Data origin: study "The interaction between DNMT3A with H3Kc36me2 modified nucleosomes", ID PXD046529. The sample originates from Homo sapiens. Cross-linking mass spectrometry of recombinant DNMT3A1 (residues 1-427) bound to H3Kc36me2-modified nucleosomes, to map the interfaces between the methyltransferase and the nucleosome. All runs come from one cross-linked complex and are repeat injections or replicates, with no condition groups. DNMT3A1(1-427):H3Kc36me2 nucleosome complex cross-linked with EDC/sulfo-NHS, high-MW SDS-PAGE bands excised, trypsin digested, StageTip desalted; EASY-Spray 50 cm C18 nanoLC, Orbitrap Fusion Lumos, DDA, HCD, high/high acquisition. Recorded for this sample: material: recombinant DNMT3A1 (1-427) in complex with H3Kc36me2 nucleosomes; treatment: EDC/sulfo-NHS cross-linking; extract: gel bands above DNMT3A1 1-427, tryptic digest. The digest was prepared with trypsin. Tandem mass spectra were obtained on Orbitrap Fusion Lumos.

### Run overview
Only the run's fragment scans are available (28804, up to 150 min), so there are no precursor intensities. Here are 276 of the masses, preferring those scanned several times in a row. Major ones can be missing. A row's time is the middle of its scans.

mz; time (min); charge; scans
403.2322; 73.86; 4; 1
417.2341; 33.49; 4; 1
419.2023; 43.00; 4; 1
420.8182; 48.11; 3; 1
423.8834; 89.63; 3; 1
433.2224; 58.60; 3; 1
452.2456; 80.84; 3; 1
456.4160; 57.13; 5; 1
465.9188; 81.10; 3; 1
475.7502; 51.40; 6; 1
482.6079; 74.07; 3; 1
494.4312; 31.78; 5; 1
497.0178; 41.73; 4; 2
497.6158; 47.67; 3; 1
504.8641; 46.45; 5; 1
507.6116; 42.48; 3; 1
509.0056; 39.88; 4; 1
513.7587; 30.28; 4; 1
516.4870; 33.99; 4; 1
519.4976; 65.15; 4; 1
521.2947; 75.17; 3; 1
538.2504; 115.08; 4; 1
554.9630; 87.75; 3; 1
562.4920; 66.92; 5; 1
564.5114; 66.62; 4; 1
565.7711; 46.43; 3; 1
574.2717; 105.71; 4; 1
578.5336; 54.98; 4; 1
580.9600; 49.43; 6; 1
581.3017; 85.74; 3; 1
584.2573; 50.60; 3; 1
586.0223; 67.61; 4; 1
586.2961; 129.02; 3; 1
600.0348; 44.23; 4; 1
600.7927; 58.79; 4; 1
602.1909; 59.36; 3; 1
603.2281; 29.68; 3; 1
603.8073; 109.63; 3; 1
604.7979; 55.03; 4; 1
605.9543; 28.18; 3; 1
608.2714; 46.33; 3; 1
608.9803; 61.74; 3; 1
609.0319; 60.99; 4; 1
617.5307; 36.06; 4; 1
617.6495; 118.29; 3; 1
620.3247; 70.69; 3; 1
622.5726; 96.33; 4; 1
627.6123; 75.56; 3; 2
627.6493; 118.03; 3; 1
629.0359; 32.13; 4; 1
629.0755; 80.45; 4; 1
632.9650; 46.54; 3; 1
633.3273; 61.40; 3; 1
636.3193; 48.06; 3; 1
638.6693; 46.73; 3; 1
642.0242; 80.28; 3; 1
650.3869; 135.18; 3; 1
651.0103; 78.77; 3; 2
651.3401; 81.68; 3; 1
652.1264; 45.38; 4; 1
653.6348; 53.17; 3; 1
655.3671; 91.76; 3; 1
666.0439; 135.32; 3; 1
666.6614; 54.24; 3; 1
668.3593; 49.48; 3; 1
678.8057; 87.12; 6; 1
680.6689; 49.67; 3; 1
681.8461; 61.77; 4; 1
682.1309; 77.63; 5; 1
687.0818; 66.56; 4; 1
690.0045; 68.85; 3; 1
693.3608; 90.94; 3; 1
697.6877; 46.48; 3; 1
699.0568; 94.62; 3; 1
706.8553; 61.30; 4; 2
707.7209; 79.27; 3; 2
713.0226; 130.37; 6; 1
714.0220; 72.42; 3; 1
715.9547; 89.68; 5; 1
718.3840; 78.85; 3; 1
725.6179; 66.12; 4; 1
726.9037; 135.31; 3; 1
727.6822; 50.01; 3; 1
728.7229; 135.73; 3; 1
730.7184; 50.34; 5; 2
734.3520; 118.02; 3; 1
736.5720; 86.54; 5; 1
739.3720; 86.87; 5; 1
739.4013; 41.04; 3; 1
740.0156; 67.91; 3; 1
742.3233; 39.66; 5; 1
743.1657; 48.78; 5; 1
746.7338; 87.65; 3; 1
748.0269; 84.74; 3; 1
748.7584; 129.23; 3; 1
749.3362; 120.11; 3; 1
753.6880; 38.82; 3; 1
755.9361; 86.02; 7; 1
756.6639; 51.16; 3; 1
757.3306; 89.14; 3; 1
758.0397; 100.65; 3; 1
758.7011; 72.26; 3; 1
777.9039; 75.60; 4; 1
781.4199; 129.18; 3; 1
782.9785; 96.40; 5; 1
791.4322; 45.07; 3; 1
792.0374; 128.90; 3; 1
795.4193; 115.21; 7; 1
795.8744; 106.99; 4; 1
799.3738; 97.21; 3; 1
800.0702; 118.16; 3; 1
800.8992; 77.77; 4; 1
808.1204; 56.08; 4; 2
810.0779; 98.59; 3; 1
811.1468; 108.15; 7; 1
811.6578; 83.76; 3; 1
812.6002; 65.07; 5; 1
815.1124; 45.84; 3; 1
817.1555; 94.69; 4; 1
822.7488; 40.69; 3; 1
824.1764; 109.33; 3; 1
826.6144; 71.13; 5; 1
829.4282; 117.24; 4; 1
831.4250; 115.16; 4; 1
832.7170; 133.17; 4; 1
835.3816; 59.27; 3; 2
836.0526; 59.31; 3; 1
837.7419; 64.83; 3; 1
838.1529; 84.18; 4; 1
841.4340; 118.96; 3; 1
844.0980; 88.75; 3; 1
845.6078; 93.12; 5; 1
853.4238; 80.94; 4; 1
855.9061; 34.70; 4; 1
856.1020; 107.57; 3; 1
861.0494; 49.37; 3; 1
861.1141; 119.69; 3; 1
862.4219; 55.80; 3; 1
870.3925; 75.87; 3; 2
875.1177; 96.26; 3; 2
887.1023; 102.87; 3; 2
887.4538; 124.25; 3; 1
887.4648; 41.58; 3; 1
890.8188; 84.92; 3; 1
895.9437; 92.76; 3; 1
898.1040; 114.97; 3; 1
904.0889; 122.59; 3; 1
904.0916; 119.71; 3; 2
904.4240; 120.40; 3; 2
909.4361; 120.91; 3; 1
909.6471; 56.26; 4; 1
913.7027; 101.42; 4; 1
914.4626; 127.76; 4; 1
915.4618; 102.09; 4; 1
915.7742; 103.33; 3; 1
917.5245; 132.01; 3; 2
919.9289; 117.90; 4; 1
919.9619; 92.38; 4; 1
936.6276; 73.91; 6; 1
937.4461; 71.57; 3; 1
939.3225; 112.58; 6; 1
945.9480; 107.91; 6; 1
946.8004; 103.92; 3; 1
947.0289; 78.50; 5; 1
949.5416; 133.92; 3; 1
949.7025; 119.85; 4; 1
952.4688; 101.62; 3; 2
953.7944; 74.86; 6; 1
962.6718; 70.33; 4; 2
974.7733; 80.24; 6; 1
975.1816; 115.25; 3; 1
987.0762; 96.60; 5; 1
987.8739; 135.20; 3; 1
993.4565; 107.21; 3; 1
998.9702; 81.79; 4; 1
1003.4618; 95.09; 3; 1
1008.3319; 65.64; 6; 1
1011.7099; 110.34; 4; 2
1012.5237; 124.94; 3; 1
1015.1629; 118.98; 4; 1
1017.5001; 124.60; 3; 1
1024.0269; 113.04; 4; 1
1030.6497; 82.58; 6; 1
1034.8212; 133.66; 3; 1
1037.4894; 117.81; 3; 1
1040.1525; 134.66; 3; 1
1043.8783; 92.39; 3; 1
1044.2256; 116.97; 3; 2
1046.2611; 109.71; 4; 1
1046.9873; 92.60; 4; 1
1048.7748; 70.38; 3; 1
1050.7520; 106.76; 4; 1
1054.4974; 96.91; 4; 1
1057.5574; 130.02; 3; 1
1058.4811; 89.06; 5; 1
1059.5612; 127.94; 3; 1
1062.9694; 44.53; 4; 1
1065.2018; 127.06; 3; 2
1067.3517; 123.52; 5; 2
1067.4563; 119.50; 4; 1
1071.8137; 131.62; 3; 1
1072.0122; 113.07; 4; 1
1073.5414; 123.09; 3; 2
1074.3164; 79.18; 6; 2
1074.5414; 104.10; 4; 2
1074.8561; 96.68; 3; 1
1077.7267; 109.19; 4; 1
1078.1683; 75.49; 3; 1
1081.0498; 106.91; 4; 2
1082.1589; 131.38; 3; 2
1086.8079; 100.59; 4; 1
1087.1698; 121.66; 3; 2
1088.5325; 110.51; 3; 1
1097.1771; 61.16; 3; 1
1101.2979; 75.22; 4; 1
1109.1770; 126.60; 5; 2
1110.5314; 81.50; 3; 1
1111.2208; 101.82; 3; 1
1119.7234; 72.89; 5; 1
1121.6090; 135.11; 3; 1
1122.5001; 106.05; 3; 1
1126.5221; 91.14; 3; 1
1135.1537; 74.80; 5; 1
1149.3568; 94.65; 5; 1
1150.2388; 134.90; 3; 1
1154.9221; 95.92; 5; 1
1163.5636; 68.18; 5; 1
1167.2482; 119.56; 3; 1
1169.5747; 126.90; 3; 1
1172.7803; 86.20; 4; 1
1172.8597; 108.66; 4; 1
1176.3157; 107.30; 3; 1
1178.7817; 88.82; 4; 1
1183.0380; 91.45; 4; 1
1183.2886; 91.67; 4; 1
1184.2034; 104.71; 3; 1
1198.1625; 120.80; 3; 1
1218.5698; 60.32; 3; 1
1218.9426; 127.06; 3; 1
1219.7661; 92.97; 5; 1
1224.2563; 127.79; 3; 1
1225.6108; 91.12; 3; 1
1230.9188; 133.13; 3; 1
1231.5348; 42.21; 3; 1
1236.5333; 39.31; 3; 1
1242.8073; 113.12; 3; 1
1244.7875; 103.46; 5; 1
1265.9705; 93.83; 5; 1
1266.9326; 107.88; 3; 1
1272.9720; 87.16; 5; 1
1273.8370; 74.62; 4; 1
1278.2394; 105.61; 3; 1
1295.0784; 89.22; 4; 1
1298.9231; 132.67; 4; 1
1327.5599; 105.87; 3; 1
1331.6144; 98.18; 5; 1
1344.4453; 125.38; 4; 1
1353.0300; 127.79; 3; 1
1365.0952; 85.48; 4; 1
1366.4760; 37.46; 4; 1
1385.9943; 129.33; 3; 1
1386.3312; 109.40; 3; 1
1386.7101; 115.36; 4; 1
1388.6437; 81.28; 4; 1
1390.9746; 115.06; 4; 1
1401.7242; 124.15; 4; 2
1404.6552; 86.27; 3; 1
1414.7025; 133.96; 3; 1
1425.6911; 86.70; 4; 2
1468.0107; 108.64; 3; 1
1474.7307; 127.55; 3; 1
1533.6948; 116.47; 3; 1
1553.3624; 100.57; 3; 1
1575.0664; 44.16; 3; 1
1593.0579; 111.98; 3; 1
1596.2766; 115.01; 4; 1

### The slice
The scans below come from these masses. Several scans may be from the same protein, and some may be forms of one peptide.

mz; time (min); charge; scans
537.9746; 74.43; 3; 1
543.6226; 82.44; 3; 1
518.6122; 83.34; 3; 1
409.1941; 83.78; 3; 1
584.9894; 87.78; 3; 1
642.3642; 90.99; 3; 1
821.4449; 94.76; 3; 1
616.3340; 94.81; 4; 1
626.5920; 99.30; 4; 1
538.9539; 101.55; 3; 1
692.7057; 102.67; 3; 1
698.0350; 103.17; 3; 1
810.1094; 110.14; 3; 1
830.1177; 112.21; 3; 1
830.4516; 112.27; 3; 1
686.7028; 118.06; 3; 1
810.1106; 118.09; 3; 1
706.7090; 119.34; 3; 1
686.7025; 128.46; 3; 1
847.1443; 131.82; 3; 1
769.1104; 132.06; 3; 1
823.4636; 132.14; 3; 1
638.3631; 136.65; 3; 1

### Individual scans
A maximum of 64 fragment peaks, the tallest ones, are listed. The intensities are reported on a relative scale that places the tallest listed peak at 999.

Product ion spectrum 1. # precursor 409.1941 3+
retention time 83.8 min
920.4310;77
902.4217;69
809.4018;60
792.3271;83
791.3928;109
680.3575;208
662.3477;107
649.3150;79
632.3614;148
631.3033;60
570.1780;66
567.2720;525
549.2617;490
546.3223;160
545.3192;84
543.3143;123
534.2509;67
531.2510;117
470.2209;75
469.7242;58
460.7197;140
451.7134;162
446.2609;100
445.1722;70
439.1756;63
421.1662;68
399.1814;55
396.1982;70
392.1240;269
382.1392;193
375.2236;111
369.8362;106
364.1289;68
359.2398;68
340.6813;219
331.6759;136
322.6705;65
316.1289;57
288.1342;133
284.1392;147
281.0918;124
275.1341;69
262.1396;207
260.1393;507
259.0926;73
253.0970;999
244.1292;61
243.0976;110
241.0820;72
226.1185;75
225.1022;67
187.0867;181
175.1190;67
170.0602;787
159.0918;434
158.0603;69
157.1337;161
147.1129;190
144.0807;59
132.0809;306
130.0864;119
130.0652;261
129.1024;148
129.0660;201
Peaks accounted for: 147.1129: y1; 399.1814: y3; 470.2209: y4; 567.2720: y5; 284.1392: y5^2+; 680.3575: y6; 340.6813: y6^2+; 809.4018: y7; 469.7242: y8^2+; 288.1342: b2; 129.1024: y1-18; 130.0864: y1-17; 549.2617: y5-18; 275.1341: y5-18^2+; 662.3477: y6-18; 331.6759: y6-18^2+; 791.3928: y7-18; 396.1982: y7-18^2+; 920.4310: y8-18; 460.7197: y8-18^2+; 260.1393: a2; 421.1662: internal PALD[+23.9581]; 445.1722: internal WEE; 159.0918: imm(W)
Ranking: {"TWEEIPALDK plus an aluminium ion in place of three protons (+23.958 Da), site not determined": "fairly confident"}

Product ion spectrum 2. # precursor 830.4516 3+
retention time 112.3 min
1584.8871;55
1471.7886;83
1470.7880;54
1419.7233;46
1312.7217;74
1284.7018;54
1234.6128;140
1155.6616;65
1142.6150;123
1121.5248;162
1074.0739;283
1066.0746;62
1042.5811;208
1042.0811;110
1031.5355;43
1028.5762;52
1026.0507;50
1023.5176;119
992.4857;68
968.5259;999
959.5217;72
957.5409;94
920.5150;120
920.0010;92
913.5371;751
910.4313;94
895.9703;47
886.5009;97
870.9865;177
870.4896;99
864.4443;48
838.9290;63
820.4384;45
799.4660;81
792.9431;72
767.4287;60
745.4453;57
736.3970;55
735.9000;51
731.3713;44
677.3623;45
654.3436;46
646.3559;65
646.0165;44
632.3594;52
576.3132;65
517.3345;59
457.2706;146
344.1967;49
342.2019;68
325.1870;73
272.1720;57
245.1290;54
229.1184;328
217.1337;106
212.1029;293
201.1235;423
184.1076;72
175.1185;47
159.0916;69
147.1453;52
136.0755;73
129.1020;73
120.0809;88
Peaks accounted for: 517.3345: y4; 632.3594: y5; 745.4453: y6; 913.5371: y8; 457.2706: y8^2+; 1155.6616: y10; 1284.7018: y11; 1470.7880: y12; 735.9000: y12^2+; 920.0010: y15^2+; 968.5259: y16^2+; 1074.0739: y18^2+; 229.1184: b2; 342.2019: b3; 129.1020: y1-18; 959.5217: y16-18^2+; 201.1235: a2; 184.1076: internal PN-28; 212.1029: internal PN; 325.1870: internal LPN; 576.3132: internal PNPPK[+42.0106]; 654.3436: internal PALDKE; 677.3623: internal PNPPK[+42.0106]T; 159.0916: imm(W); 736.3970: y12^2+ isotope; 1471.7886: y12 isotope
Ranking: {"DLLPNPPK[+42.0106]TWEEIPALDKELK via the M+1 peak": "confident"}

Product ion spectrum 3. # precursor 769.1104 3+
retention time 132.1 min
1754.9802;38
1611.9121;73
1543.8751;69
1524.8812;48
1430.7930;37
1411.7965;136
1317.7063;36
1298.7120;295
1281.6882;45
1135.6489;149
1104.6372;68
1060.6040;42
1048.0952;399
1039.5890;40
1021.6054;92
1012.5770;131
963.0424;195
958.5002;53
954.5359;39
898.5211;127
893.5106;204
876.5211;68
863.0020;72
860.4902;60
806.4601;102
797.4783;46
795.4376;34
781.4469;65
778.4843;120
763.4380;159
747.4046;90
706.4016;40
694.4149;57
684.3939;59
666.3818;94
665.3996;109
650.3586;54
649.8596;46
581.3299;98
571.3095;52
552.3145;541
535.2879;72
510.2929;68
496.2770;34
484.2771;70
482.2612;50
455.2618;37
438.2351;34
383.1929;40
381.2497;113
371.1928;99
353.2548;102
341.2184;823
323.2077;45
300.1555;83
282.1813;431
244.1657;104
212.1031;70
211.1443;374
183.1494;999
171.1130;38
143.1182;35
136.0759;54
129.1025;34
Peaks accounted for: 244.1657: y2; 341.2184: y3; 171.1130: y3^2+; 455.2618: y4; 552.3145: y5; 665.3996: y6; 778.4843: y7; 893.5106: y8; 1021.6054: y9; 1135.6489: y10; 1298.7120: y11; 649.8596: y11^2+; 1411.7965: y12; 706.4016: y12^2+; 1524.8812: y13; 1611.9121: y14; 806.4601: y14^2+; 863.0020: y15^2+; 898.5211: y16^2+; 963.0424: y17^2+; 1012.5770: y18^2+; 1048.0952: y19^2+; 1104.6372: y20^2+; 211.1443: b2; 282.1813: b3; 381.2497: b4; 510.2929: b5; 581.3299: b6; 694.4149: b7; 781.4469: b8; 129.1025: y1-18; 323.2077: y3-18; 438.2351: y4-17; 535.2879: y5-17; 1281.6882: y11-17; 954.5359: y17-17^2+; 1039.5890: y19-17^2+; 876.5211: b9-18; 183.1494: a2; 353.2548: a4; 763.4380: precursor-17^3+; 212.1031: internal PN; 300.1555: internal AVE; 371.1928: internal AVEA; 136.0759: imm(Y); 650.3586: y11^2+ isotope
Ranking: {"PIAVEALSLIYNKDLLPNPPK": "confident"}

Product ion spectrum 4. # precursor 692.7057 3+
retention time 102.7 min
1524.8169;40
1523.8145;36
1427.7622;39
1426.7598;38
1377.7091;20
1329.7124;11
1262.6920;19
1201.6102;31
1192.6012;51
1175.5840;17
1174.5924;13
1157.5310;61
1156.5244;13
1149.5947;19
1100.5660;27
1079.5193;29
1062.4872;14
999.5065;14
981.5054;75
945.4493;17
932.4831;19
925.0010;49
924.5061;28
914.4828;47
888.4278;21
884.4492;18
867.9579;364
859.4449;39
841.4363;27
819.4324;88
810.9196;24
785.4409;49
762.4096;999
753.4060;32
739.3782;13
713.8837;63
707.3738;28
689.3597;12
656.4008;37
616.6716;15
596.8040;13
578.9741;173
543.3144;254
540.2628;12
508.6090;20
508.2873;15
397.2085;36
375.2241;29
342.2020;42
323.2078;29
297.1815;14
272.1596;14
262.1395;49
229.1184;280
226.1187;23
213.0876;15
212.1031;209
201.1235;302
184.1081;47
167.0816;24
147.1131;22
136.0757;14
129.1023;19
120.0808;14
Peaks accounted for: 147.1131: y1; 262.1395: y2; 375.2241: y3; 543.3144: y5; 272.1596: y5^2+; 656.4008: y6; 785.4409: y7; 914.4828: y8; 1100.5660: y9; 1201.6102: y10; 1329.7124: y11; 1426.7598: y12; 713.8837: y12^2+; 1523.8145: y13; 762.4096: y13^2+; 819.4324: y14^2+; 867.9579: y15^2+; 578.9741: y15^3+; 924.5061: y16^2+; 616.6716: y16^3+; 229.1184: b2; 342.2020: b3; 129.1023: y1-18; 753.4060: y13-18^2+; 810.9196: y14-17^2+; 859.4449: y15-17^2+; 201.1235: a2; 184.1081: internal PN-28; 212.1031: internal PN; 323.2078: internal PPK; 397.2085: internal PALD; 739.3782: internal PPKTWE; 925.0010: y16^2+ isotope; 1427.7622: y12 isotope; 1524.8169: y13 isotope
Ranking: {"DLLPNPPKTWEEIPALDK": "confident"}

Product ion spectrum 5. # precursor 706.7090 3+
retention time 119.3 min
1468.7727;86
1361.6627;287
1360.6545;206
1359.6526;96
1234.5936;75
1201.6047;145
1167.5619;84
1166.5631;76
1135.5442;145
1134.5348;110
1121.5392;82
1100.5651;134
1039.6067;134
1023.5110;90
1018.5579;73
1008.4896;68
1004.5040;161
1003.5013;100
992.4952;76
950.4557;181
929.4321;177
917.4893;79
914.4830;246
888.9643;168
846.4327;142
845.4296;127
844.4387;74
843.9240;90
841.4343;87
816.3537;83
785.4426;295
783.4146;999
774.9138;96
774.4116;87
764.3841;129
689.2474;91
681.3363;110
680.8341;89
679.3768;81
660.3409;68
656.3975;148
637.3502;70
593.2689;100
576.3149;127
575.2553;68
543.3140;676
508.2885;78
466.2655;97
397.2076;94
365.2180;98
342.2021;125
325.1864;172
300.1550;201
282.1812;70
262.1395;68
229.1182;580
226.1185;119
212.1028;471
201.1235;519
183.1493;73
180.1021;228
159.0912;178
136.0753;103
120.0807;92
Relative to scan 4, the neutral mass is about 42.01 Da heavier. The peaks in common include that scan's b3, y2, y5, y6, y7, y8, y9 and y10. Shifted by that mass, divided by the ion's charge: that scan's y12 to 1468.7727, y13^2+ to 783.4146, y15^2+ to 888.9643.
Peaks accounted for: 262.1395: y2; 543.3140: y5; 656.3975: y6; 785.4426: y7; 914.4830: y8; 1100.5651: y9; 1201.6047: y10; 1468.7727: y12; 783.4146: y13^2+; 888.9643: y15^2+; 229.1182: b2; 342.2021: b3; 1018.5579: b9; 774.4116: y13-18^2+; 201.1235: a2; 212.1028: internal PN; 282.1812: internal IPA; 300.1550: internal ALD; 325.1864: internal LPN; 365.2180: internal PPK[+42.0106]; 397.2076: internal PALD; 466.2655: internal PPK[+42.0106]T; 576.3149: internal PNPPK[+42.0106]; 159.0912: imm(W); 774.9138: y13-18^2+ isotope
Ranking: {"DLLPNPPK[+42.0106]TWEEIPALDK": "fairly confident"}

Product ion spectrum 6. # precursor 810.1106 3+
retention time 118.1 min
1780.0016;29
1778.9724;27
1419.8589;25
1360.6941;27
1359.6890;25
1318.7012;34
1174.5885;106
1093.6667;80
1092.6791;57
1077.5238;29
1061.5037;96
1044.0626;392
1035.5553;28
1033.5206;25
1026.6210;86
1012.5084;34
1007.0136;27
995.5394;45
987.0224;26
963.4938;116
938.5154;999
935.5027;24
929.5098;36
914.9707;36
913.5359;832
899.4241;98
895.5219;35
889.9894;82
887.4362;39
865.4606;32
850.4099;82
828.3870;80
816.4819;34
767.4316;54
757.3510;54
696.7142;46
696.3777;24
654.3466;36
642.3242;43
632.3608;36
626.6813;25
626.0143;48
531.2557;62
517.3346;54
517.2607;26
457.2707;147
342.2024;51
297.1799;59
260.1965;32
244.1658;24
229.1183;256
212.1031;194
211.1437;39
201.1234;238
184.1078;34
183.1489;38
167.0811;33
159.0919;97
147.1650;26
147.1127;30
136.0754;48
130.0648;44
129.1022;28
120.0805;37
Peaks accounted for: 147.1127: y1; 260.1965: y2; 517.3346: y4; 632.3608: y5; 816.4819: y7; 913.5359: y8; 457.2707: y8^2+; 1026.6210: y9; 1778.9724: y15; 889.9894: y15^2+; 938.5154: y16^2+; 995.5394: y17^2+; 1044.0626: y18^2+; 696.3777: y18^3+; 229.1183: b2; 342.2024: b3; 129.1022: y1-18; 895.5219: y8-18; 929.5098: y16-18^2+; 987.0224: y17-17^2+; 1035.5553: y18-17^2+; 201.1234: a2; 183.1489: internal LP-28; 184.1078: internal PN-28; 211.1437: internal LP; 212.1031: internal PN; 654.3466: internal PALDKE; 159.0919: imm(W); 696.7142: y18^3+ isotope
Ranking: {"DLLPNPPKTWE[-18.0106]EIPALDKELK": "doubtful", "DLLPNPPKTWEE[-18.0106]IPALDKELK": "doubtful", "DLLPNPPKT[-18.0106]WEEIPALDKELK": "doubtful"}
The fragments leave the site open.

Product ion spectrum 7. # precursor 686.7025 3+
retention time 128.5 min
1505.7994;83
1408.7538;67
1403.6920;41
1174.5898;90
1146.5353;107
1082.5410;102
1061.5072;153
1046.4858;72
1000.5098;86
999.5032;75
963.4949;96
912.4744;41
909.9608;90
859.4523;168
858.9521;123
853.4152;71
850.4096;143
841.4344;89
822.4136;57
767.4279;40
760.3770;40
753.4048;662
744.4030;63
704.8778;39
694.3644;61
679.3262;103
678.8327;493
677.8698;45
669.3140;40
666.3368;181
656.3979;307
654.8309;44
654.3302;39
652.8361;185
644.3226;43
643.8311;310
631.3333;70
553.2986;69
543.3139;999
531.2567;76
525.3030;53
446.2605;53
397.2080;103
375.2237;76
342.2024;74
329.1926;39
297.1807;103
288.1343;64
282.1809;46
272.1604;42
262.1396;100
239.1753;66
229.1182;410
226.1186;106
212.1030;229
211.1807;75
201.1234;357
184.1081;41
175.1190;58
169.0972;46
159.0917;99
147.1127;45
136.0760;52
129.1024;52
Relative to scan 4, this peptide measures about 18.01 Da lighter. Shared peaks include that scan's b2, b3, y1, y2, y3, y5, y5^2+ and y6. Shifted by that mass, divided by the ion's charge: scan 4's y7 to 767.4279, y12 to 1408.7538, y12^2+ to 704.8778, y13 to 1505.7994, y13^2+ to 753.4048.
Peaks accounted for: 147.1127: y1; 262.1396: y2; 375.2237: y3; 446.2605: y4; 543.3139: y5; 272.1604: y5^2+; 656.3979: y6; 767.4279: y7; 1408.7538: y12; 704.8778: y12^2+; 1505.7994: y13; 753.4048: y13^2+; 858.9521: y15^2+; 229.1182: b2; 342.2024: b3; 553.2986: b5; 129.1024: y1-18; 525.3030: y5-18; 744.4030: y13-18^2+; 201.1234: a2; 169.0972: internal PA; 184.1081: internal PN-28; 212.1030: internal PN; 282.1809: internal IPA; 288.1343: internal TW; 397.2080: internal PALD; 159.0917: imm(W); 859.4523: y15^2+ isotope
Ranking: {"DLLPNPPKTWEE[-18.0106]IPALDK": "leaning", "DLLPNPPKTWE[-18.0106]EIPALDK": "doubtful"}
The fragments leave the site open.

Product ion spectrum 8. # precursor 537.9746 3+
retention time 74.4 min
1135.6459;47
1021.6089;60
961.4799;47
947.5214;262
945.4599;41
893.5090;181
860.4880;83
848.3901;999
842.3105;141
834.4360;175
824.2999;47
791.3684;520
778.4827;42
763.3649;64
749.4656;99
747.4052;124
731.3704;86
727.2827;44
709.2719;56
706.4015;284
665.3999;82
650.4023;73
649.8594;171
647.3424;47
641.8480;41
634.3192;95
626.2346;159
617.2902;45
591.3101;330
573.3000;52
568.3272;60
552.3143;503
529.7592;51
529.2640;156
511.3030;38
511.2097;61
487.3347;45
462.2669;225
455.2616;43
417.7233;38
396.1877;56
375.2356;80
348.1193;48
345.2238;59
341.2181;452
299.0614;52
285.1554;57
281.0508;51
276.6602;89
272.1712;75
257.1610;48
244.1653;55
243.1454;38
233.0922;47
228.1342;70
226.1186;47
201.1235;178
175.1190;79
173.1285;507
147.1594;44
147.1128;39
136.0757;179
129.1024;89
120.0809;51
Relative to scan 3, this peptide measures about 693.41 Da lighter. Recurring here: that scan's y5, y6, y7, y8, y9, y10, y11^2+ and y12^2+.
Peaks accounted for: 147.1128: y1; 244.1653: y2; 341.2181: y3; 455.2616: y4; 228.1342: y4^2+; 552.3143: y5; 276.6602: y5^2+; 665.3999: y6; 778.4827: y7; 893.5090: y8; 1021.6089: y9; 511.3030: y9^2+; 1135.6459: y10; 568.3272: y10^2+; 649.8594: y11^2+; 706.4015: y12^2+; 201.1235: b2; 591.3101: b5; 834.4360: b7; 417.7233: b7^2+; 947.5214: b8; 129.1024: y1-18; 573.3000: b5-18; 173.1285: a2; 243.1454: internal NK; 136.0757: imm(Y)
Ranking: {"SLIYNKDLLPNPPK": "confident"}

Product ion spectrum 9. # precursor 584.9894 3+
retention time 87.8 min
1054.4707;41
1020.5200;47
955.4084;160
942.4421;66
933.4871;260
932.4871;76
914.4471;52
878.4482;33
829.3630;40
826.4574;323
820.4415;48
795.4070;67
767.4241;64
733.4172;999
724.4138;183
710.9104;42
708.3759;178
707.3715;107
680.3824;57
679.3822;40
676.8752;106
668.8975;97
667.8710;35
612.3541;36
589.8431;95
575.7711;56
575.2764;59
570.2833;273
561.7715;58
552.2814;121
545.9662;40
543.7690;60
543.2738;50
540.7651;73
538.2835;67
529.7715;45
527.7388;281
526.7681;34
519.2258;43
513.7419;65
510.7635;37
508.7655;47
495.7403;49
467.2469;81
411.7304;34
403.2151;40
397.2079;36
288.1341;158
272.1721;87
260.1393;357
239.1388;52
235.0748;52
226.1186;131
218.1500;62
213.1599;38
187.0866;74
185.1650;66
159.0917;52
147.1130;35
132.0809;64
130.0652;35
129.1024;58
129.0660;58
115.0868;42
Peaks accounted for: 147.1130: y1; 218.1500: y2; 668.8975: y12^2+; 733.4172: y13^2+; 826.4574: y14^2+; 288.1341: b2; 129.1024: y1-18; 724.4138: y13-18^2+; 260.1393: a2; 397.2079: internal PALD; 159.0917: imm(W)
Ranking: {"TWEE[-18.0106]IPALDKELKAK": "doubtful", "TWEEIPALDKE[-18.0106]LKAK": "doubtful", "TWEEIPALD[-18.0106]KELKAK": "doubtful"}
The fragments leave the site open.

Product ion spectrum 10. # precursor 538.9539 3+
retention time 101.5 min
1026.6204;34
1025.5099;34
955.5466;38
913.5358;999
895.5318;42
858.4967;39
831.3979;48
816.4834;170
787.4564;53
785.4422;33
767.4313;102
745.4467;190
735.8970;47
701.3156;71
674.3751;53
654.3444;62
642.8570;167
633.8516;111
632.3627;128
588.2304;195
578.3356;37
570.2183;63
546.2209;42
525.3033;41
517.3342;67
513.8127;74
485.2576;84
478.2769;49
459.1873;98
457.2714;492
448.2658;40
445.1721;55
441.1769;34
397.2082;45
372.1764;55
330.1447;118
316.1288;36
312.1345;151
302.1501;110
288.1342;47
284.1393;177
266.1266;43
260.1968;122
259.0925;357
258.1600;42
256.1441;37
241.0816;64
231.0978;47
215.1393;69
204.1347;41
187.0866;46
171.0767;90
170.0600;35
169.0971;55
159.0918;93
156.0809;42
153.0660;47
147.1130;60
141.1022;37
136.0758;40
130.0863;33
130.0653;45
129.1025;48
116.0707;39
Peaks accounted for: 147.1130: y1; 260.1968: y2; 517.3342: y4; 632.3627: y5; 745.4467: y6; 816.4834: y7; 913.5358: y8; 457.2714: y8^2+; 1026.6204: y9; 513.8127: y9^2+; 578.3356: y10^2+; 642.8570: y11^2+; 735.8970: y12^2+; 330.1447: b2; 459.1873: b3; 588.2304: b4; 701.3156: b5; 129.1025: y1-18; 130.0863: y1-17; 895.5318: y8-18; 448.2658: y8-18^2+; 633.8516: y11-18^2+; 312.1345: b2-18; 441.1769: b3-18; 570.2183: b4-18; 116.0707: a1; 302.1501: a2; 141.1022: internal PA-28; 169.0971: internal PA; 231.0978: internal EE-28; 241.0816: internal EE-18; 259.0925: internal EE; 288.1342: internal WE-28; 316.1288: internal WE; 372.1764: internal EEI; 397.2082: internal PALD; 445.1721: internal WEE; 525.3033: internal PALDK; 654.3444: internal PALDKE; 159.0918: imm(W)
Ranking: {"[+42.0106]-TWEEIPALDKELK via the M+1 peak": "confident"}

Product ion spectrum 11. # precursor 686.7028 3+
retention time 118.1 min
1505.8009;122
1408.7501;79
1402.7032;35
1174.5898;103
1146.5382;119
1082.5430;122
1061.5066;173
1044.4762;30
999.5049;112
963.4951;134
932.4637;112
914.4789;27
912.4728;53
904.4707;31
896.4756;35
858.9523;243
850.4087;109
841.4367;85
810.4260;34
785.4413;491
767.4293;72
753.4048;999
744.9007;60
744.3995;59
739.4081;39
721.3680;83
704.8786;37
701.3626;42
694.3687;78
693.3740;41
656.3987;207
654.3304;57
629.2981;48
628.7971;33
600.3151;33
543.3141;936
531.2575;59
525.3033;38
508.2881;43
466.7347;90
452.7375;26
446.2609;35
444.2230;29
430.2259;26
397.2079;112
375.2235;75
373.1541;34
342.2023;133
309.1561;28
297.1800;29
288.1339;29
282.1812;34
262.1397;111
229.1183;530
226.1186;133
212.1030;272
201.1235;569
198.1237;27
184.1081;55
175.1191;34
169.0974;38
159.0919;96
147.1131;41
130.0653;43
Peaks accounted for: 147.1131: y1; 262.1397: y2; 375.2235: y3; 446.2609: y4; 543.3141: y5; 656.3987: y6; 785.4413: y7; 896.4756: y8; 1082.5430: y9; 1408.7501: y12; 704.8786: y12^2+; 1505.8009: y13; 753.4048: y13^2+; 810.4260: y14^2+; 858.9523: y15^2+; 229.1183: b2; 342.2023: b3; 1402.7032: b12; 525.3033: y5-18; 767.4293: y7-18; 744.3995: y13-18^2+; 201.1235: a2; 169.0974: internal PA; 184.1081: internal PN-28; 212.1030: internal PN; 282.1812: internal IPA; 288.1339: internal TW; 309.1561: internal PNP; 397.2079: internal PALD; 721.3680: internal PPKTWE[-18.0106]; 159.0919: imm(W); 744.9007: y13-18^2+ isotope
Ranking: {"DLLPNPPKTWE[-18.0106]EIPALDK": "tentative", "DLLPNPPKT[-18.0106]WEEIPALDK": "doubtful"}
The fragments leave the site open.

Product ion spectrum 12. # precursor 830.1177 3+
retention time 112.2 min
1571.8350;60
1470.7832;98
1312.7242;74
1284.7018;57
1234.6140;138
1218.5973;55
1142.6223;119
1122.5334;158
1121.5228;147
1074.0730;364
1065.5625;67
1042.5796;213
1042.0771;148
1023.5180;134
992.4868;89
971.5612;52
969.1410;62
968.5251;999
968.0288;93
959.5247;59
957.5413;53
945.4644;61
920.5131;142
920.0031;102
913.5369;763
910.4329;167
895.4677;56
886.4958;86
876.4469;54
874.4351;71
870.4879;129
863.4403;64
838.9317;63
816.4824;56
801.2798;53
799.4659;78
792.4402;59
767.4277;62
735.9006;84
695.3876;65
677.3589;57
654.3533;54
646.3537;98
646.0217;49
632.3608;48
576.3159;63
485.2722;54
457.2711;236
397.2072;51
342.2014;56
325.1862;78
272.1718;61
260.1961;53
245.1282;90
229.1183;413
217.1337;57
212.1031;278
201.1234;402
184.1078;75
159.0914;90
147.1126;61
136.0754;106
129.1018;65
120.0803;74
Compared with scan 5, the neutral mass is about 370.23 Da heavier. Recurring here: scan 5's b2 and b3. Shifted by that mass: that scan's y2 to 632.3608 (y5 here), y5 to 913.5369 (y8 here), y8 to 1284.7018 (y11 here), y9 to 1470.7832 (y12 here), y10 to 1571.8350 (y13 here).
Peaks accounted for: 147.1126: y1; 260.1961: y2; 632.3608: y5; 816.4824: y7; 913.5369: y8; 457.2711: y8^2+; 1284.7018: y11; 1470.7832: y12; 735.9006: y12^2+; 1571.8350: y13; 920.0031: y15^2+; 968.5251: y16^2+; 1074.0730: y18^2+; 229.1183: b2; 342.2014: b3; 129.1018: y1-18; 959.5247: y16-18^2+; 1065.5625: y18-17^2+; 863.4403: b15-18^2+; 201.1234: a2; 184.1078: internal PN-28; 212.1031: internal PN; 325.1862: internal LPN; 397.2072: internal PALD; 576.3159: internal PNPPK[+42.0106]; 677.3589: internal PNPPK[+42.0106]T; 159.0914: imm(W); 920.5131: y15^2+ isotope
Ranking: {"DLLPNPPK[+42.0106]TWEEIPALDKELK": "fairly confident"}

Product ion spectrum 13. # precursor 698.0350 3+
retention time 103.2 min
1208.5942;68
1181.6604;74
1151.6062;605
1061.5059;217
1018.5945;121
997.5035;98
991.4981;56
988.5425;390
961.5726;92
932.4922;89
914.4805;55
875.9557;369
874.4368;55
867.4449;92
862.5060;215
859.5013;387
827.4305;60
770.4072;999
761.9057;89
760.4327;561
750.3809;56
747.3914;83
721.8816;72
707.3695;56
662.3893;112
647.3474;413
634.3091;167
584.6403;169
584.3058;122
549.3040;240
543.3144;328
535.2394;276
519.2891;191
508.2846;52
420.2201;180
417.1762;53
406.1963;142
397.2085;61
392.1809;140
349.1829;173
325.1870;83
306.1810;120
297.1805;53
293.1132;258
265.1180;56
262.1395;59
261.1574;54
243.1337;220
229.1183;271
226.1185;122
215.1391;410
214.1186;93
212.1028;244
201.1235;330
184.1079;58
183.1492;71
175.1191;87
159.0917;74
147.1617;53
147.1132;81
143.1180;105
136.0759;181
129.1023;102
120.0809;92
Against scan 4, this peptide measures about 15.99 Da heavier. Recurring here: scan 4's b2, y1, y2, y5 and y8. Shifted by that mass, divided by the ion's charge: scan 4's y12^2+ to 721.8816, y13^2+ to 770.4072, y14^2+ to 827.4305, y15^2+ to 875.9557, y15^3+ to 584.3058.
Peaks accounted for: 147.1132: y1; 262.1395: y2; 543.3144: y5; 914.4805: y8; 721.8816: y12^2+; 770.4072: y13^2+; 827.4305: y14^2+; 875.9557: y15^2+; 584.3058: y15^3+; 932.4922: y16^2+; 229.1183: b2; 129.1023: y1-18; 867.4449: y15-17^2+; 201.1235: a2; 325.1870: internal LPN; 397.2085: internal PALD; 159.0917: imm(W); 584.6403: y15^3+ isotope
Ranking: {"DLLPNPPKTW[+15.9949]EEIPALDK": "tentative", "DLLPNPP[+15.9949]KTWEEIPALDK": "doubtful"}
The fragments leave the site open.

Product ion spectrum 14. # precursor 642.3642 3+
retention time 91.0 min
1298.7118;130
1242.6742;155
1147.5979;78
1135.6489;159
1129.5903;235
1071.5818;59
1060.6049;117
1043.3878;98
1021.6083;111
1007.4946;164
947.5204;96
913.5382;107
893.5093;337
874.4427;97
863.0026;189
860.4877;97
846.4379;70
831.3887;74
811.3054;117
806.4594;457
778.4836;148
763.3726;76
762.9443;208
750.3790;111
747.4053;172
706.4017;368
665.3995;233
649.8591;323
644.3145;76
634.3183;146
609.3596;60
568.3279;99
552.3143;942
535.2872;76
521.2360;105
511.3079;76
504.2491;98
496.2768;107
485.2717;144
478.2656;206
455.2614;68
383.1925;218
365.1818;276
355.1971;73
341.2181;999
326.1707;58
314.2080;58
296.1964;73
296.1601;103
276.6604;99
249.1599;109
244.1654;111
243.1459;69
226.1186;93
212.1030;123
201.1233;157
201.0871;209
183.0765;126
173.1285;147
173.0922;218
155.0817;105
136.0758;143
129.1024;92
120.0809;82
Relative to scan 8, the neutral mass is about 313.17 Da heavier. Shared peaks include scan 8's y7, y8, y9, y9^2+, y10, y10^2+, y11^2+ and y12^2+. Shifted by that mass: that scan's b7 to 1147.5979 (b10 here).
Peaks accounted for: 244.1654: y2; 341.2181: y3; 455.2614: y4; 552.3143: y5; 276.6604: y5^2+; 665.3995: y6; 778.4836: y7; 893.5093: y8; 1021.6083: y9; 511.3079: y9^2+; 1135.6489: y10; 568.3279: y10^2+; 1298.7118: y11; 649.8591: y11^2+; 706.4017: y12^2+; 762.9443: y13^2+; 806.4594: y14^2+; 863.0026: y15^2+; 201.0871: b2; 1147.5979: b10; 129.1024: y1-18; 535.2872: y5-17; 183.0765: b2-18; 296.1601: b3-18; 383.1925: b4-18; 496.2768: b5-18; 609.3596: b6-18; 1129.5903: b10-18; 1242.6742: b11-18; 173.0922: a2; 173.1285: internal LS-28; 201.1233: internal LS; 212.1030: internal PN; 243.1459: internal NK; 296.1964: internal LSL-18; 314.2080: internal LSL; 521.2360: internal YNKD; 136.0758: imm(Y)
Ranking: {"EALSLIYNKDLLPNPPK": "confident"}

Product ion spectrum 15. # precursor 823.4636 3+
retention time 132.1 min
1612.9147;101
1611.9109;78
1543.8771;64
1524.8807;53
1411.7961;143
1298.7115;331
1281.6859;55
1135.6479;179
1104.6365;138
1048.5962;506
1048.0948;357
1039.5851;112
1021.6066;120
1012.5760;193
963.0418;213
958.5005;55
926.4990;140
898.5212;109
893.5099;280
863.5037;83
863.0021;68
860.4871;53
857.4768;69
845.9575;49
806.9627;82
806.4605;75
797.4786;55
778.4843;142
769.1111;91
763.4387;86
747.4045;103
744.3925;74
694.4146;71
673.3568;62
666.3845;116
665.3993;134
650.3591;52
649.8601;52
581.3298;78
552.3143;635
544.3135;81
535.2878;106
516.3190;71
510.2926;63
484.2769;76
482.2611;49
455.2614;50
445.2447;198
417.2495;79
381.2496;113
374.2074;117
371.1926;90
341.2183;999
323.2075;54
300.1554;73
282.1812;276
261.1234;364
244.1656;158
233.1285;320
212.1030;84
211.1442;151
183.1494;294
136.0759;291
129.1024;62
Against scan 3, this peptide measures about 163.06 Da heavier. The peaks in common include scan 3's y14, y14^2+, y15^2+, y16^2+, y17^2+, y18^2+, y19^2+ and y20^2+. Moved by the same mass: that scan's b2 to 374.2074 (b3 here), b3 to 445.2447 (b4 here), b4 to 544.3135 (b5 here), b5 to 673.3568 (b6 here), b6 to 744.3925 (b7 here).
Peaks accounted for: 244.1656: y2; 341.2183: y3; 455.2614: y4; 552.3143: y5; 665.3993: y6; 778.4843: y7; 893.5099: y8; 1021.6066: y9; 1135.6479: y10; 1298.7115: y11; 649.8601: y11^2+; 1411.7961: y12; 1524.8807: y13; 1611.9109: y14; 806.4605: y14^2+; 863.0021: y15^2+; 898.5212: y16^2+; 963.0418: y17^2+; 1012.5760: y18^2+; 1048.0948: y19^2+; 1104.6365: y20^2+; 769.1111: y21^3+; 261.1234: b2; 374.2074: b3; 445.2447: b4; 544.3135: b5; 673.3568: b6; 744.3925: b7; 857.4768: b8; 845.9575: b15^2+; 129.1024: y1-18; 323.2075: y3-18; 535.2878: y5-17; 1281.6859: y11-17; 926.4990: b9-18; 1039.5851: b10-18; 233.1285: a2; 417.2495: a4; 516.3190: a5; 183.1494: internal PI-28; 211.1442: internal PI; 212.1030: internal PN; 282.1812: internal PIA; 300.1554: internal AVE; 371.1926: internal AVEA; 381.2496: internal PIAV; 510.2926: internal PIAVE; 581.3298: internal PIAVEA; 136.0759: imm(Y); 650.3591: y11^2+ isotope; 806.9627: y14^2+ isotope; 863.5037: y15^2+ isotope; 1048.5962: y19^2+ isotope; 1612.9147: y14 isotope
Ranking: {"YPIAVEALSLIYNKDLLPNPPK": "confident"}

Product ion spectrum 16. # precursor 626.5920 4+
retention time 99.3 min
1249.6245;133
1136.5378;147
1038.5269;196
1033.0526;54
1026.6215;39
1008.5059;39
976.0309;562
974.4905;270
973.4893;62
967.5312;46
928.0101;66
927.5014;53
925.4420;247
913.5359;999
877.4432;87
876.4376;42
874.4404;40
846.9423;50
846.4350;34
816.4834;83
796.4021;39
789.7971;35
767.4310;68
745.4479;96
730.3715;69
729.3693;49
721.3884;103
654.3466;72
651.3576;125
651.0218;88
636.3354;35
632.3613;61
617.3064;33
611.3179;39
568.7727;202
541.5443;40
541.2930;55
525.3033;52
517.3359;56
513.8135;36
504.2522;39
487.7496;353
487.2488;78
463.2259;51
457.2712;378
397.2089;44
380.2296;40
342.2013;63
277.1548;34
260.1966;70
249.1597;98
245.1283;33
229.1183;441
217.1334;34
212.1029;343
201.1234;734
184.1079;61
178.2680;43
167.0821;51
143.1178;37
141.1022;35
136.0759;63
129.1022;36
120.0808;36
Peaks accounted for: 260.1966: y2; 517.3359: y4; 632.3613: y5; 745.4479: y6; 816.4834: y7; 913.5359: y8; 457.2712: y8^2+; 1026.6215: y9; 513.8135: y9^2+; 927.5014: y15^2+; 976.0309: y16^2+; 651.0218: y16^3+; 1033.0526: y17^2+; 721.3884: y18^3+; 541.2930: y18^4+; 229.1183: b2; 342.2013: b3; 129.1022: y1-18; 730.3715: b7-17; 201.1234: a2; 184.1079: internal PN-28; 212.1029: internal PN; 380.2296: internal PPK[+57.0215]; 397.2089: internal PALD; 525.3033: internal PALDK; 654.3466: internal PALDKE; 796.4021: internal PPK[+57.0215]TWE; 541.5443: y18^4+ isotope; 651.3576: y16^3+ isotope; 928.0101: y15^2+ isotope
Ranking: {"DLLPNPPK[+57.0215]TWEEIPALDKELK": "tentative", "DLLPNPPKTWE[+57.0215]EIPALDKELK": "doubtful", "DLLPNPPKTWEE[+57.0215]IPALDKELK": "doubtful"}
The fragments leave the site open.

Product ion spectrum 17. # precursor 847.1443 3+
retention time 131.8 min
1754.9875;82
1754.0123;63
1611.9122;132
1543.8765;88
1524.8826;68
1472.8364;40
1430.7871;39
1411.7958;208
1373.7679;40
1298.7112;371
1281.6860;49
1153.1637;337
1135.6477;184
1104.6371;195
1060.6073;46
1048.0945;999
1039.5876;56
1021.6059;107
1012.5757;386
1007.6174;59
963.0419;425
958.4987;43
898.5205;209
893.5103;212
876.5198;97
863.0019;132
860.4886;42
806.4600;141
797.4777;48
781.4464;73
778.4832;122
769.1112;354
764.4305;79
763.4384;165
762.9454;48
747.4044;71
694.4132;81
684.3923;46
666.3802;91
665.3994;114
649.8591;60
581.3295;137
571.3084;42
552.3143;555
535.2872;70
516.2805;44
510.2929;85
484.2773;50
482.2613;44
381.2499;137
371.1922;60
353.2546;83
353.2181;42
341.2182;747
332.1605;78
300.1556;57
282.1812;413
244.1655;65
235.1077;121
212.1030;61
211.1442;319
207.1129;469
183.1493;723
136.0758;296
Relative to scan 15, the neutral mass is about 71.04 Da heavier. The peaks in common include that scan's y14^2+, y15^2+, y16^2+, y17^2+, y18^2+, y19^2+, y20^2+ and y21^3+. Moved by the same mass: that scan's b2 to 332.1605 (b3 here), b4 to 516.2805 (b5 here).
Peaks accounted for: 244.1655: y2; 341.2182: y3; 552.3143: y5; 665.3994: y6; 778.4832: y7; 893.5103: y8; 1021.6059: y9; 1135.6477: y10; 1298.7112: y11; 649.8591: y11^2+; 1411.7958: y12; 1524.8826: y13; 762.9454: y13^2+; 1611.9122: y14; 806.4600: y14^2+; 863.0019: y15^2+; 898.5205: y16^2+; 963.0419: y17^2+; 1012.5757: y18^2+; 1048.0945: y19^2+; 1104.6371: y20^2+; 1153.1637: y21^2+; 769.1112: y21^3+; 235.1077: b2; 332.1605: b3; 516.2805: b5; 535.2872: y5-17; 1281.6860: y11-17; 1039.5876: y19-17^2+; 207.1129: a2; 183.1493: internal PI-28; 211.1442: internal PI; 212.1030: internal PN; 282.1812: internal PIA; 300.1556: internal AVE; 371.1922: internal AVEA; 381.2499: internal PIAV; 510.2929: internal PIAVE; 581.3295: internal PIAVEA; 136.0758: imm(Y)
Ranking: {"AYPIAVEALSLIYNKDLLPNPPK": "confident"}

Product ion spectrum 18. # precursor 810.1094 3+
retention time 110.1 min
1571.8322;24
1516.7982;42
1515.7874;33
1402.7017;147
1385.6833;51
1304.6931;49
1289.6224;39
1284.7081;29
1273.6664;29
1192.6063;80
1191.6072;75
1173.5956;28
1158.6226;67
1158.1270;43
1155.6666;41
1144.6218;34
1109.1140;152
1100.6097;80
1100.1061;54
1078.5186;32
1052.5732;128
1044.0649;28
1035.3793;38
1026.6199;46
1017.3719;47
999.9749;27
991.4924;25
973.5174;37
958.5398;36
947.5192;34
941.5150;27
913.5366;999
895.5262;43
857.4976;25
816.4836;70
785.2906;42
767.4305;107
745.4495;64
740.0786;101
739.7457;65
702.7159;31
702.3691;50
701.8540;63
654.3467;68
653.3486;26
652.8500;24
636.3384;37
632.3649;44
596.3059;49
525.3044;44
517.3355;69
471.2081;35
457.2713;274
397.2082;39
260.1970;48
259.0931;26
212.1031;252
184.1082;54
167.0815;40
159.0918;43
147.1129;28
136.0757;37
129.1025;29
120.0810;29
Peaks accounted for: none
Ranking: no confident match

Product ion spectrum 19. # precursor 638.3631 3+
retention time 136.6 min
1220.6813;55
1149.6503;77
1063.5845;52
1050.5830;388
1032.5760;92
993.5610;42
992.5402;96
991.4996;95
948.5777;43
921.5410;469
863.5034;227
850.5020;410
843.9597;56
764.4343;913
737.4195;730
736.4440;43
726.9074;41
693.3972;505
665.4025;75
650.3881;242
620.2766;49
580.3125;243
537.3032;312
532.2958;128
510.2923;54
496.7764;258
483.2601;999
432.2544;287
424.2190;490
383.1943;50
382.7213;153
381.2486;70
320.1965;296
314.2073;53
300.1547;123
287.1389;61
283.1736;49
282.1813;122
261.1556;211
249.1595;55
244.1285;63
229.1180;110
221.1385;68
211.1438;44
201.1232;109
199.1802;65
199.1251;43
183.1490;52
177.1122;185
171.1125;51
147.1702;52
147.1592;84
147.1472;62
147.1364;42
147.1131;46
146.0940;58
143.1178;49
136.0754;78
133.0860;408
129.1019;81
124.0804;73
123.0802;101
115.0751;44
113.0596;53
Peaks accounted for: none
Ranking: not identified

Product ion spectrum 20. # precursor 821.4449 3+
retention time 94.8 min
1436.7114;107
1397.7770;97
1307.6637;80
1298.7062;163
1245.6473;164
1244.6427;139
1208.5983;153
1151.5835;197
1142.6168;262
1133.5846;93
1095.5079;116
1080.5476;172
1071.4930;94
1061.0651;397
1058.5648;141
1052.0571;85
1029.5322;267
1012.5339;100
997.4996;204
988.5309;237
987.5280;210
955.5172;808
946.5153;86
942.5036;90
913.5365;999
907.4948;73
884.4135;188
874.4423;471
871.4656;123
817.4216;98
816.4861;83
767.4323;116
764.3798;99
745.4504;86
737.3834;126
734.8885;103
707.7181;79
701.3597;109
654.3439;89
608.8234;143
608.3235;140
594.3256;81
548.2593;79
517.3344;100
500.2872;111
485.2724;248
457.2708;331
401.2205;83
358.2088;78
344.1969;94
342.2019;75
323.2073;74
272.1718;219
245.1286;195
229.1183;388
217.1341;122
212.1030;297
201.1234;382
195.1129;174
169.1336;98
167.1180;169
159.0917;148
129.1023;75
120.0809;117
Peaks accounted for: 517.3344: y4; 745.4504: y6; 816.4861: y7; 913.5365: y8; 457.2708: y8^2+; 955.5172: y16^2+; 1012.5339: y17^2+; 1061.0651: y18^2+; 229.1183: b2; 342.2019: b3; 1307.6637: b11; 1436.7114: b12; 129.1023: y1-18; 734.8885: y12-18^2+; 946.5153: y16-18^2+; 1052.0571: y18-18^2+; 201.1234: a2; 323.2073: internal PPK; 654.3439: internal PALDKE; 159.0917: imm(W)
Ranking: {"DLLPNPPKTW[+15.9949]EEIPALDKELK": "tentative", "DLLPNP[+15.9949]PKTWEEIPALDKELK": "doubtful", "DLLPNPP[+15.9949]KTWEEIPALDKELK": "doubtful"}
The fragments leave the site open.

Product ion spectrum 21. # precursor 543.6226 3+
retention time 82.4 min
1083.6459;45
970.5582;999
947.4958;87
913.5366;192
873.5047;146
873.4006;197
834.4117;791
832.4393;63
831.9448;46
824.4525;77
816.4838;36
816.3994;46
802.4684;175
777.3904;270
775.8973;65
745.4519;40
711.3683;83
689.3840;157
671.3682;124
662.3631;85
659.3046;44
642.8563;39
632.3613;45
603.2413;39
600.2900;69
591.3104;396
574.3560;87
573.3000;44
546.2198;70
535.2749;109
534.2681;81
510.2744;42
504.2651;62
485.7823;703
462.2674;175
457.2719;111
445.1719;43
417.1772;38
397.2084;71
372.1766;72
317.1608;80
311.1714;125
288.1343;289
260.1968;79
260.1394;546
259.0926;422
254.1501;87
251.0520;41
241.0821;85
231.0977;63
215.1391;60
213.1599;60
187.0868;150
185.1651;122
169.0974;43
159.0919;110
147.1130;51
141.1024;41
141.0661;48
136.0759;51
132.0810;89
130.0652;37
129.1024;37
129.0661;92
Against scan 1, the neutral mass is about 403.29 Da heavier. Shared peaks include that scan's b2 and y1. Shifted by that mass, divided by the ion's charge: that scan's y3 to 802.4684 (y6 here), y4 to 873.5047 (y7 here), y5 to 970.5582 (y8 here), y5^2+ to 485.7823 (y8^2+ here), y6 to 1083.6459 (y9 here).
Peaks accounted for: 147.1130: y1; 260.1968: y2; 574.3560: y4; 689.3840: y5; 802.4684: y6; 873.5047: y7; 970.5582: y8; 485.7823: y8^2+; 1083.6459: y9; 671.3682: y11^2+; 288.1343: b2; 417.1772: b3; 546.2198: b4; 659.3046: b5; 129.1024: y1-18; 662.3631: y11-18^2+; 260.1394: a2; 141.1024: internal PA-28; 169.0974: internal PA; 231.0977: internal EE-28; 241.0821: internal EE-18; 259.0926: internal EE; 372.1766: internal EEI; 397.2084: internal PALD; 445.1719: internal WEE; 711.3683: internal PALDK[+57.0215]E; 159.0919: imm(W)
Ranking: {"TWEEIPALDK[+57.0215]ELK": "tentative", "TWEEIPALDKE[+57.0215]LK": "doubtful"}
The fragments leave the site open.

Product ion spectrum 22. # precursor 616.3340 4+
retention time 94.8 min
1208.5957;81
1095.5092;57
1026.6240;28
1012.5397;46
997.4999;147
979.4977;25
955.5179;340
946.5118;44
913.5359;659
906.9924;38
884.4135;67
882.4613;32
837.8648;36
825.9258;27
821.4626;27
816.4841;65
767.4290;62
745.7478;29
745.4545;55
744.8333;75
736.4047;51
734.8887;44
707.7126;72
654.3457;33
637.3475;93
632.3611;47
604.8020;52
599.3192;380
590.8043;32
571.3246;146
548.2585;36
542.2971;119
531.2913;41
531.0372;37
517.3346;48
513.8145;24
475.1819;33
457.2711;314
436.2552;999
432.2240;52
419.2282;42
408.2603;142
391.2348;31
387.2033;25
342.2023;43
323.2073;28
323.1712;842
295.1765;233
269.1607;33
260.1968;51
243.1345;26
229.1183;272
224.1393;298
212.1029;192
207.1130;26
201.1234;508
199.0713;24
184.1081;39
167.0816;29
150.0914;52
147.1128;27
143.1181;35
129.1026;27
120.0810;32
Relative to scan 12, the neutral mass is about 26.02 Da lighter. The peaks in common include scan 12's b2, b3, y1, y2, y5, y7, y8 and y8^2+. Moved by the same mass, divided by the ion's charge: scan 12's y15^2+ to 906.9924, y16^2+ to 955.5179.
Peaks accounted for: 147.1128: y1; 260.1968: y2; 517.3346: y4; 632.3611: y5; 816.4841: y7; 913.5359: y8; 457.2711: y8^2+; 1026.6240: y9; 513.8145: y9^2+; 906.9924: y15^2+; 955.5179: y16^2+; 637.3475: y16^3+; 1012.5397: y17^2+; 707.7126: y18^3+; 531.0372: y18^4+; 229.1183: b2; 342.2023: b3; 129.1026: y1-18; 734.8887: y12-18^2+; 946.5118: y16-18^2+; 201.1234: a2; 323.2073: internal PPK; 432.2240: internal KTW[+15.9949]; 654.3457: internal PALDKE; 531.2913: y18^4+ isotope
Ranking: {"DLLPNPPKTW[+15.9949]EEIPALDKELK": "tentative", "DLLPNPP[+15.9949]KTWEEIPALDKELK": "doubtful"}
The fragments leave the site open.

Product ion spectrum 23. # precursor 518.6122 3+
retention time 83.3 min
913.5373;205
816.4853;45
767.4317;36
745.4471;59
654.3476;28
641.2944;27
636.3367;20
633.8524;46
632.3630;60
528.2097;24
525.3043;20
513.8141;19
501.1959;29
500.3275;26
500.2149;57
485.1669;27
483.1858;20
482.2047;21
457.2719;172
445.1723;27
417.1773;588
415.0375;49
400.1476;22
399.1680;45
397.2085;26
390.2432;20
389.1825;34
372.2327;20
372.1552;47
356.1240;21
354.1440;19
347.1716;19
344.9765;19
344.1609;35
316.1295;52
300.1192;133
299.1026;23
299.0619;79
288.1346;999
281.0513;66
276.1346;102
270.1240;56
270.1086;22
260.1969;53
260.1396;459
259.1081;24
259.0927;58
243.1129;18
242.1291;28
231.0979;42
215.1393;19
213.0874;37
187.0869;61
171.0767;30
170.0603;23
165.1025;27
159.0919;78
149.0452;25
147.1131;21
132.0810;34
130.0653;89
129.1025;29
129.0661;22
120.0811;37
Peaks accounted for: none
Ranking: no peptide assigned

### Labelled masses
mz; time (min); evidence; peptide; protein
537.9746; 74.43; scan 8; SLIYNKDLLPNPPK; malE
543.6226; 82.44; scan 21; TWEEIPALDK[+57.0215]ELK (uncertain); malE, if the peptide is right
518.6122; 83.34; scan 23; not assigned; -
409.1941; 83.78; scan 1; TWEEIPALDK and an aluminium ion in place of three protons (+23.958 Da), position not fixed by the fragments; malE
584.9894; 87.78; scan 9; TWEE[-18.0106]IPALDKELKAK (only a guess); malE, if the peptide is right
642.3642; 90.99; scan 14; EALSLIYNKDLLPNPPK; malE
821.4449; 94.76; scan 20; DLLPNPPKTW[+15.9949]EEIPALDKELK (only a guess); malE, if the peptide is right
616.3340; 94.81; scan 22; DLLPNPPKTW[+15.9949]EEIPALDKELK (uncertain); malE, if the peptide is right
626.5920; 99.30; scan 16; DLLPNPPK[+57.0215]TWEEIPALDKELK (only a guess); malE, if the peptide is right
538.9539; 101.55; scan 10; [+42.0106]-TWEEIPALDKELK via the M+1 peak; malE
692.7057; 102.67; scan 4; DLLPNPPKTWEEIPALDK; malE
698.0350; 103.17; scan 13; DLLPNPPKTW[+15.9949]EEIPALDK (uncertain); malE, if the peptide is right
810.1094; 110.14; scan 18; not assigned; -
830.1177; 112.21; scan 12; DLLPNPPK[+42.0106]TWEEIPALDKELK; malE
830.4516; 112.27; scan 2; DLLPNPPK[+42.0106]TWEEIPALDKELK via the M+1 peak; malE
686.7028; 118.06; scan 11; DLLPNPPKTWE[-18.0106]EIPALDK (only a guess); malE, if the peptide is right
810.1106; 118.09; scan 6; DLLPNPPKTWE[-18.0106]EIPALDKELK (site uncertain); malE
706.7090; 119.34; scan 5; DLLPNPPK[+42.0106]TWEEIPALDK; malE
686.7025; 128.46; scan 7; DLLPNPPKTWEE[-18.0106]IPALDK (site uncertain); malE
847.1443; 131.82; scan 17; AYPIAVEALSLIYNKDLLPNPPK; malE
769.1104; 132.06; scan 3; PIAVEALSLIYNKDLLPNPPK; malE
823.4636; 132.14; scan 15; YPIAVEALSLIYNKDLLPNPPK; malE
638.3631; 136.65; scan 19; not assigned; -

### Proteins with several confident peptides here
- Scans 1, 2, 3, 4, 5, 6, 7, 8, 10, 12, 14, 15 and 17: 9 peptides of Maltose/maltodextrin-binding periplasmic protein (malE, P0AEX9, Escherichia coli). These scans cover residues 131-166 of its 396 residues. Scans 9, 11, 13, 16, 20, 21 and 22 may belong here too.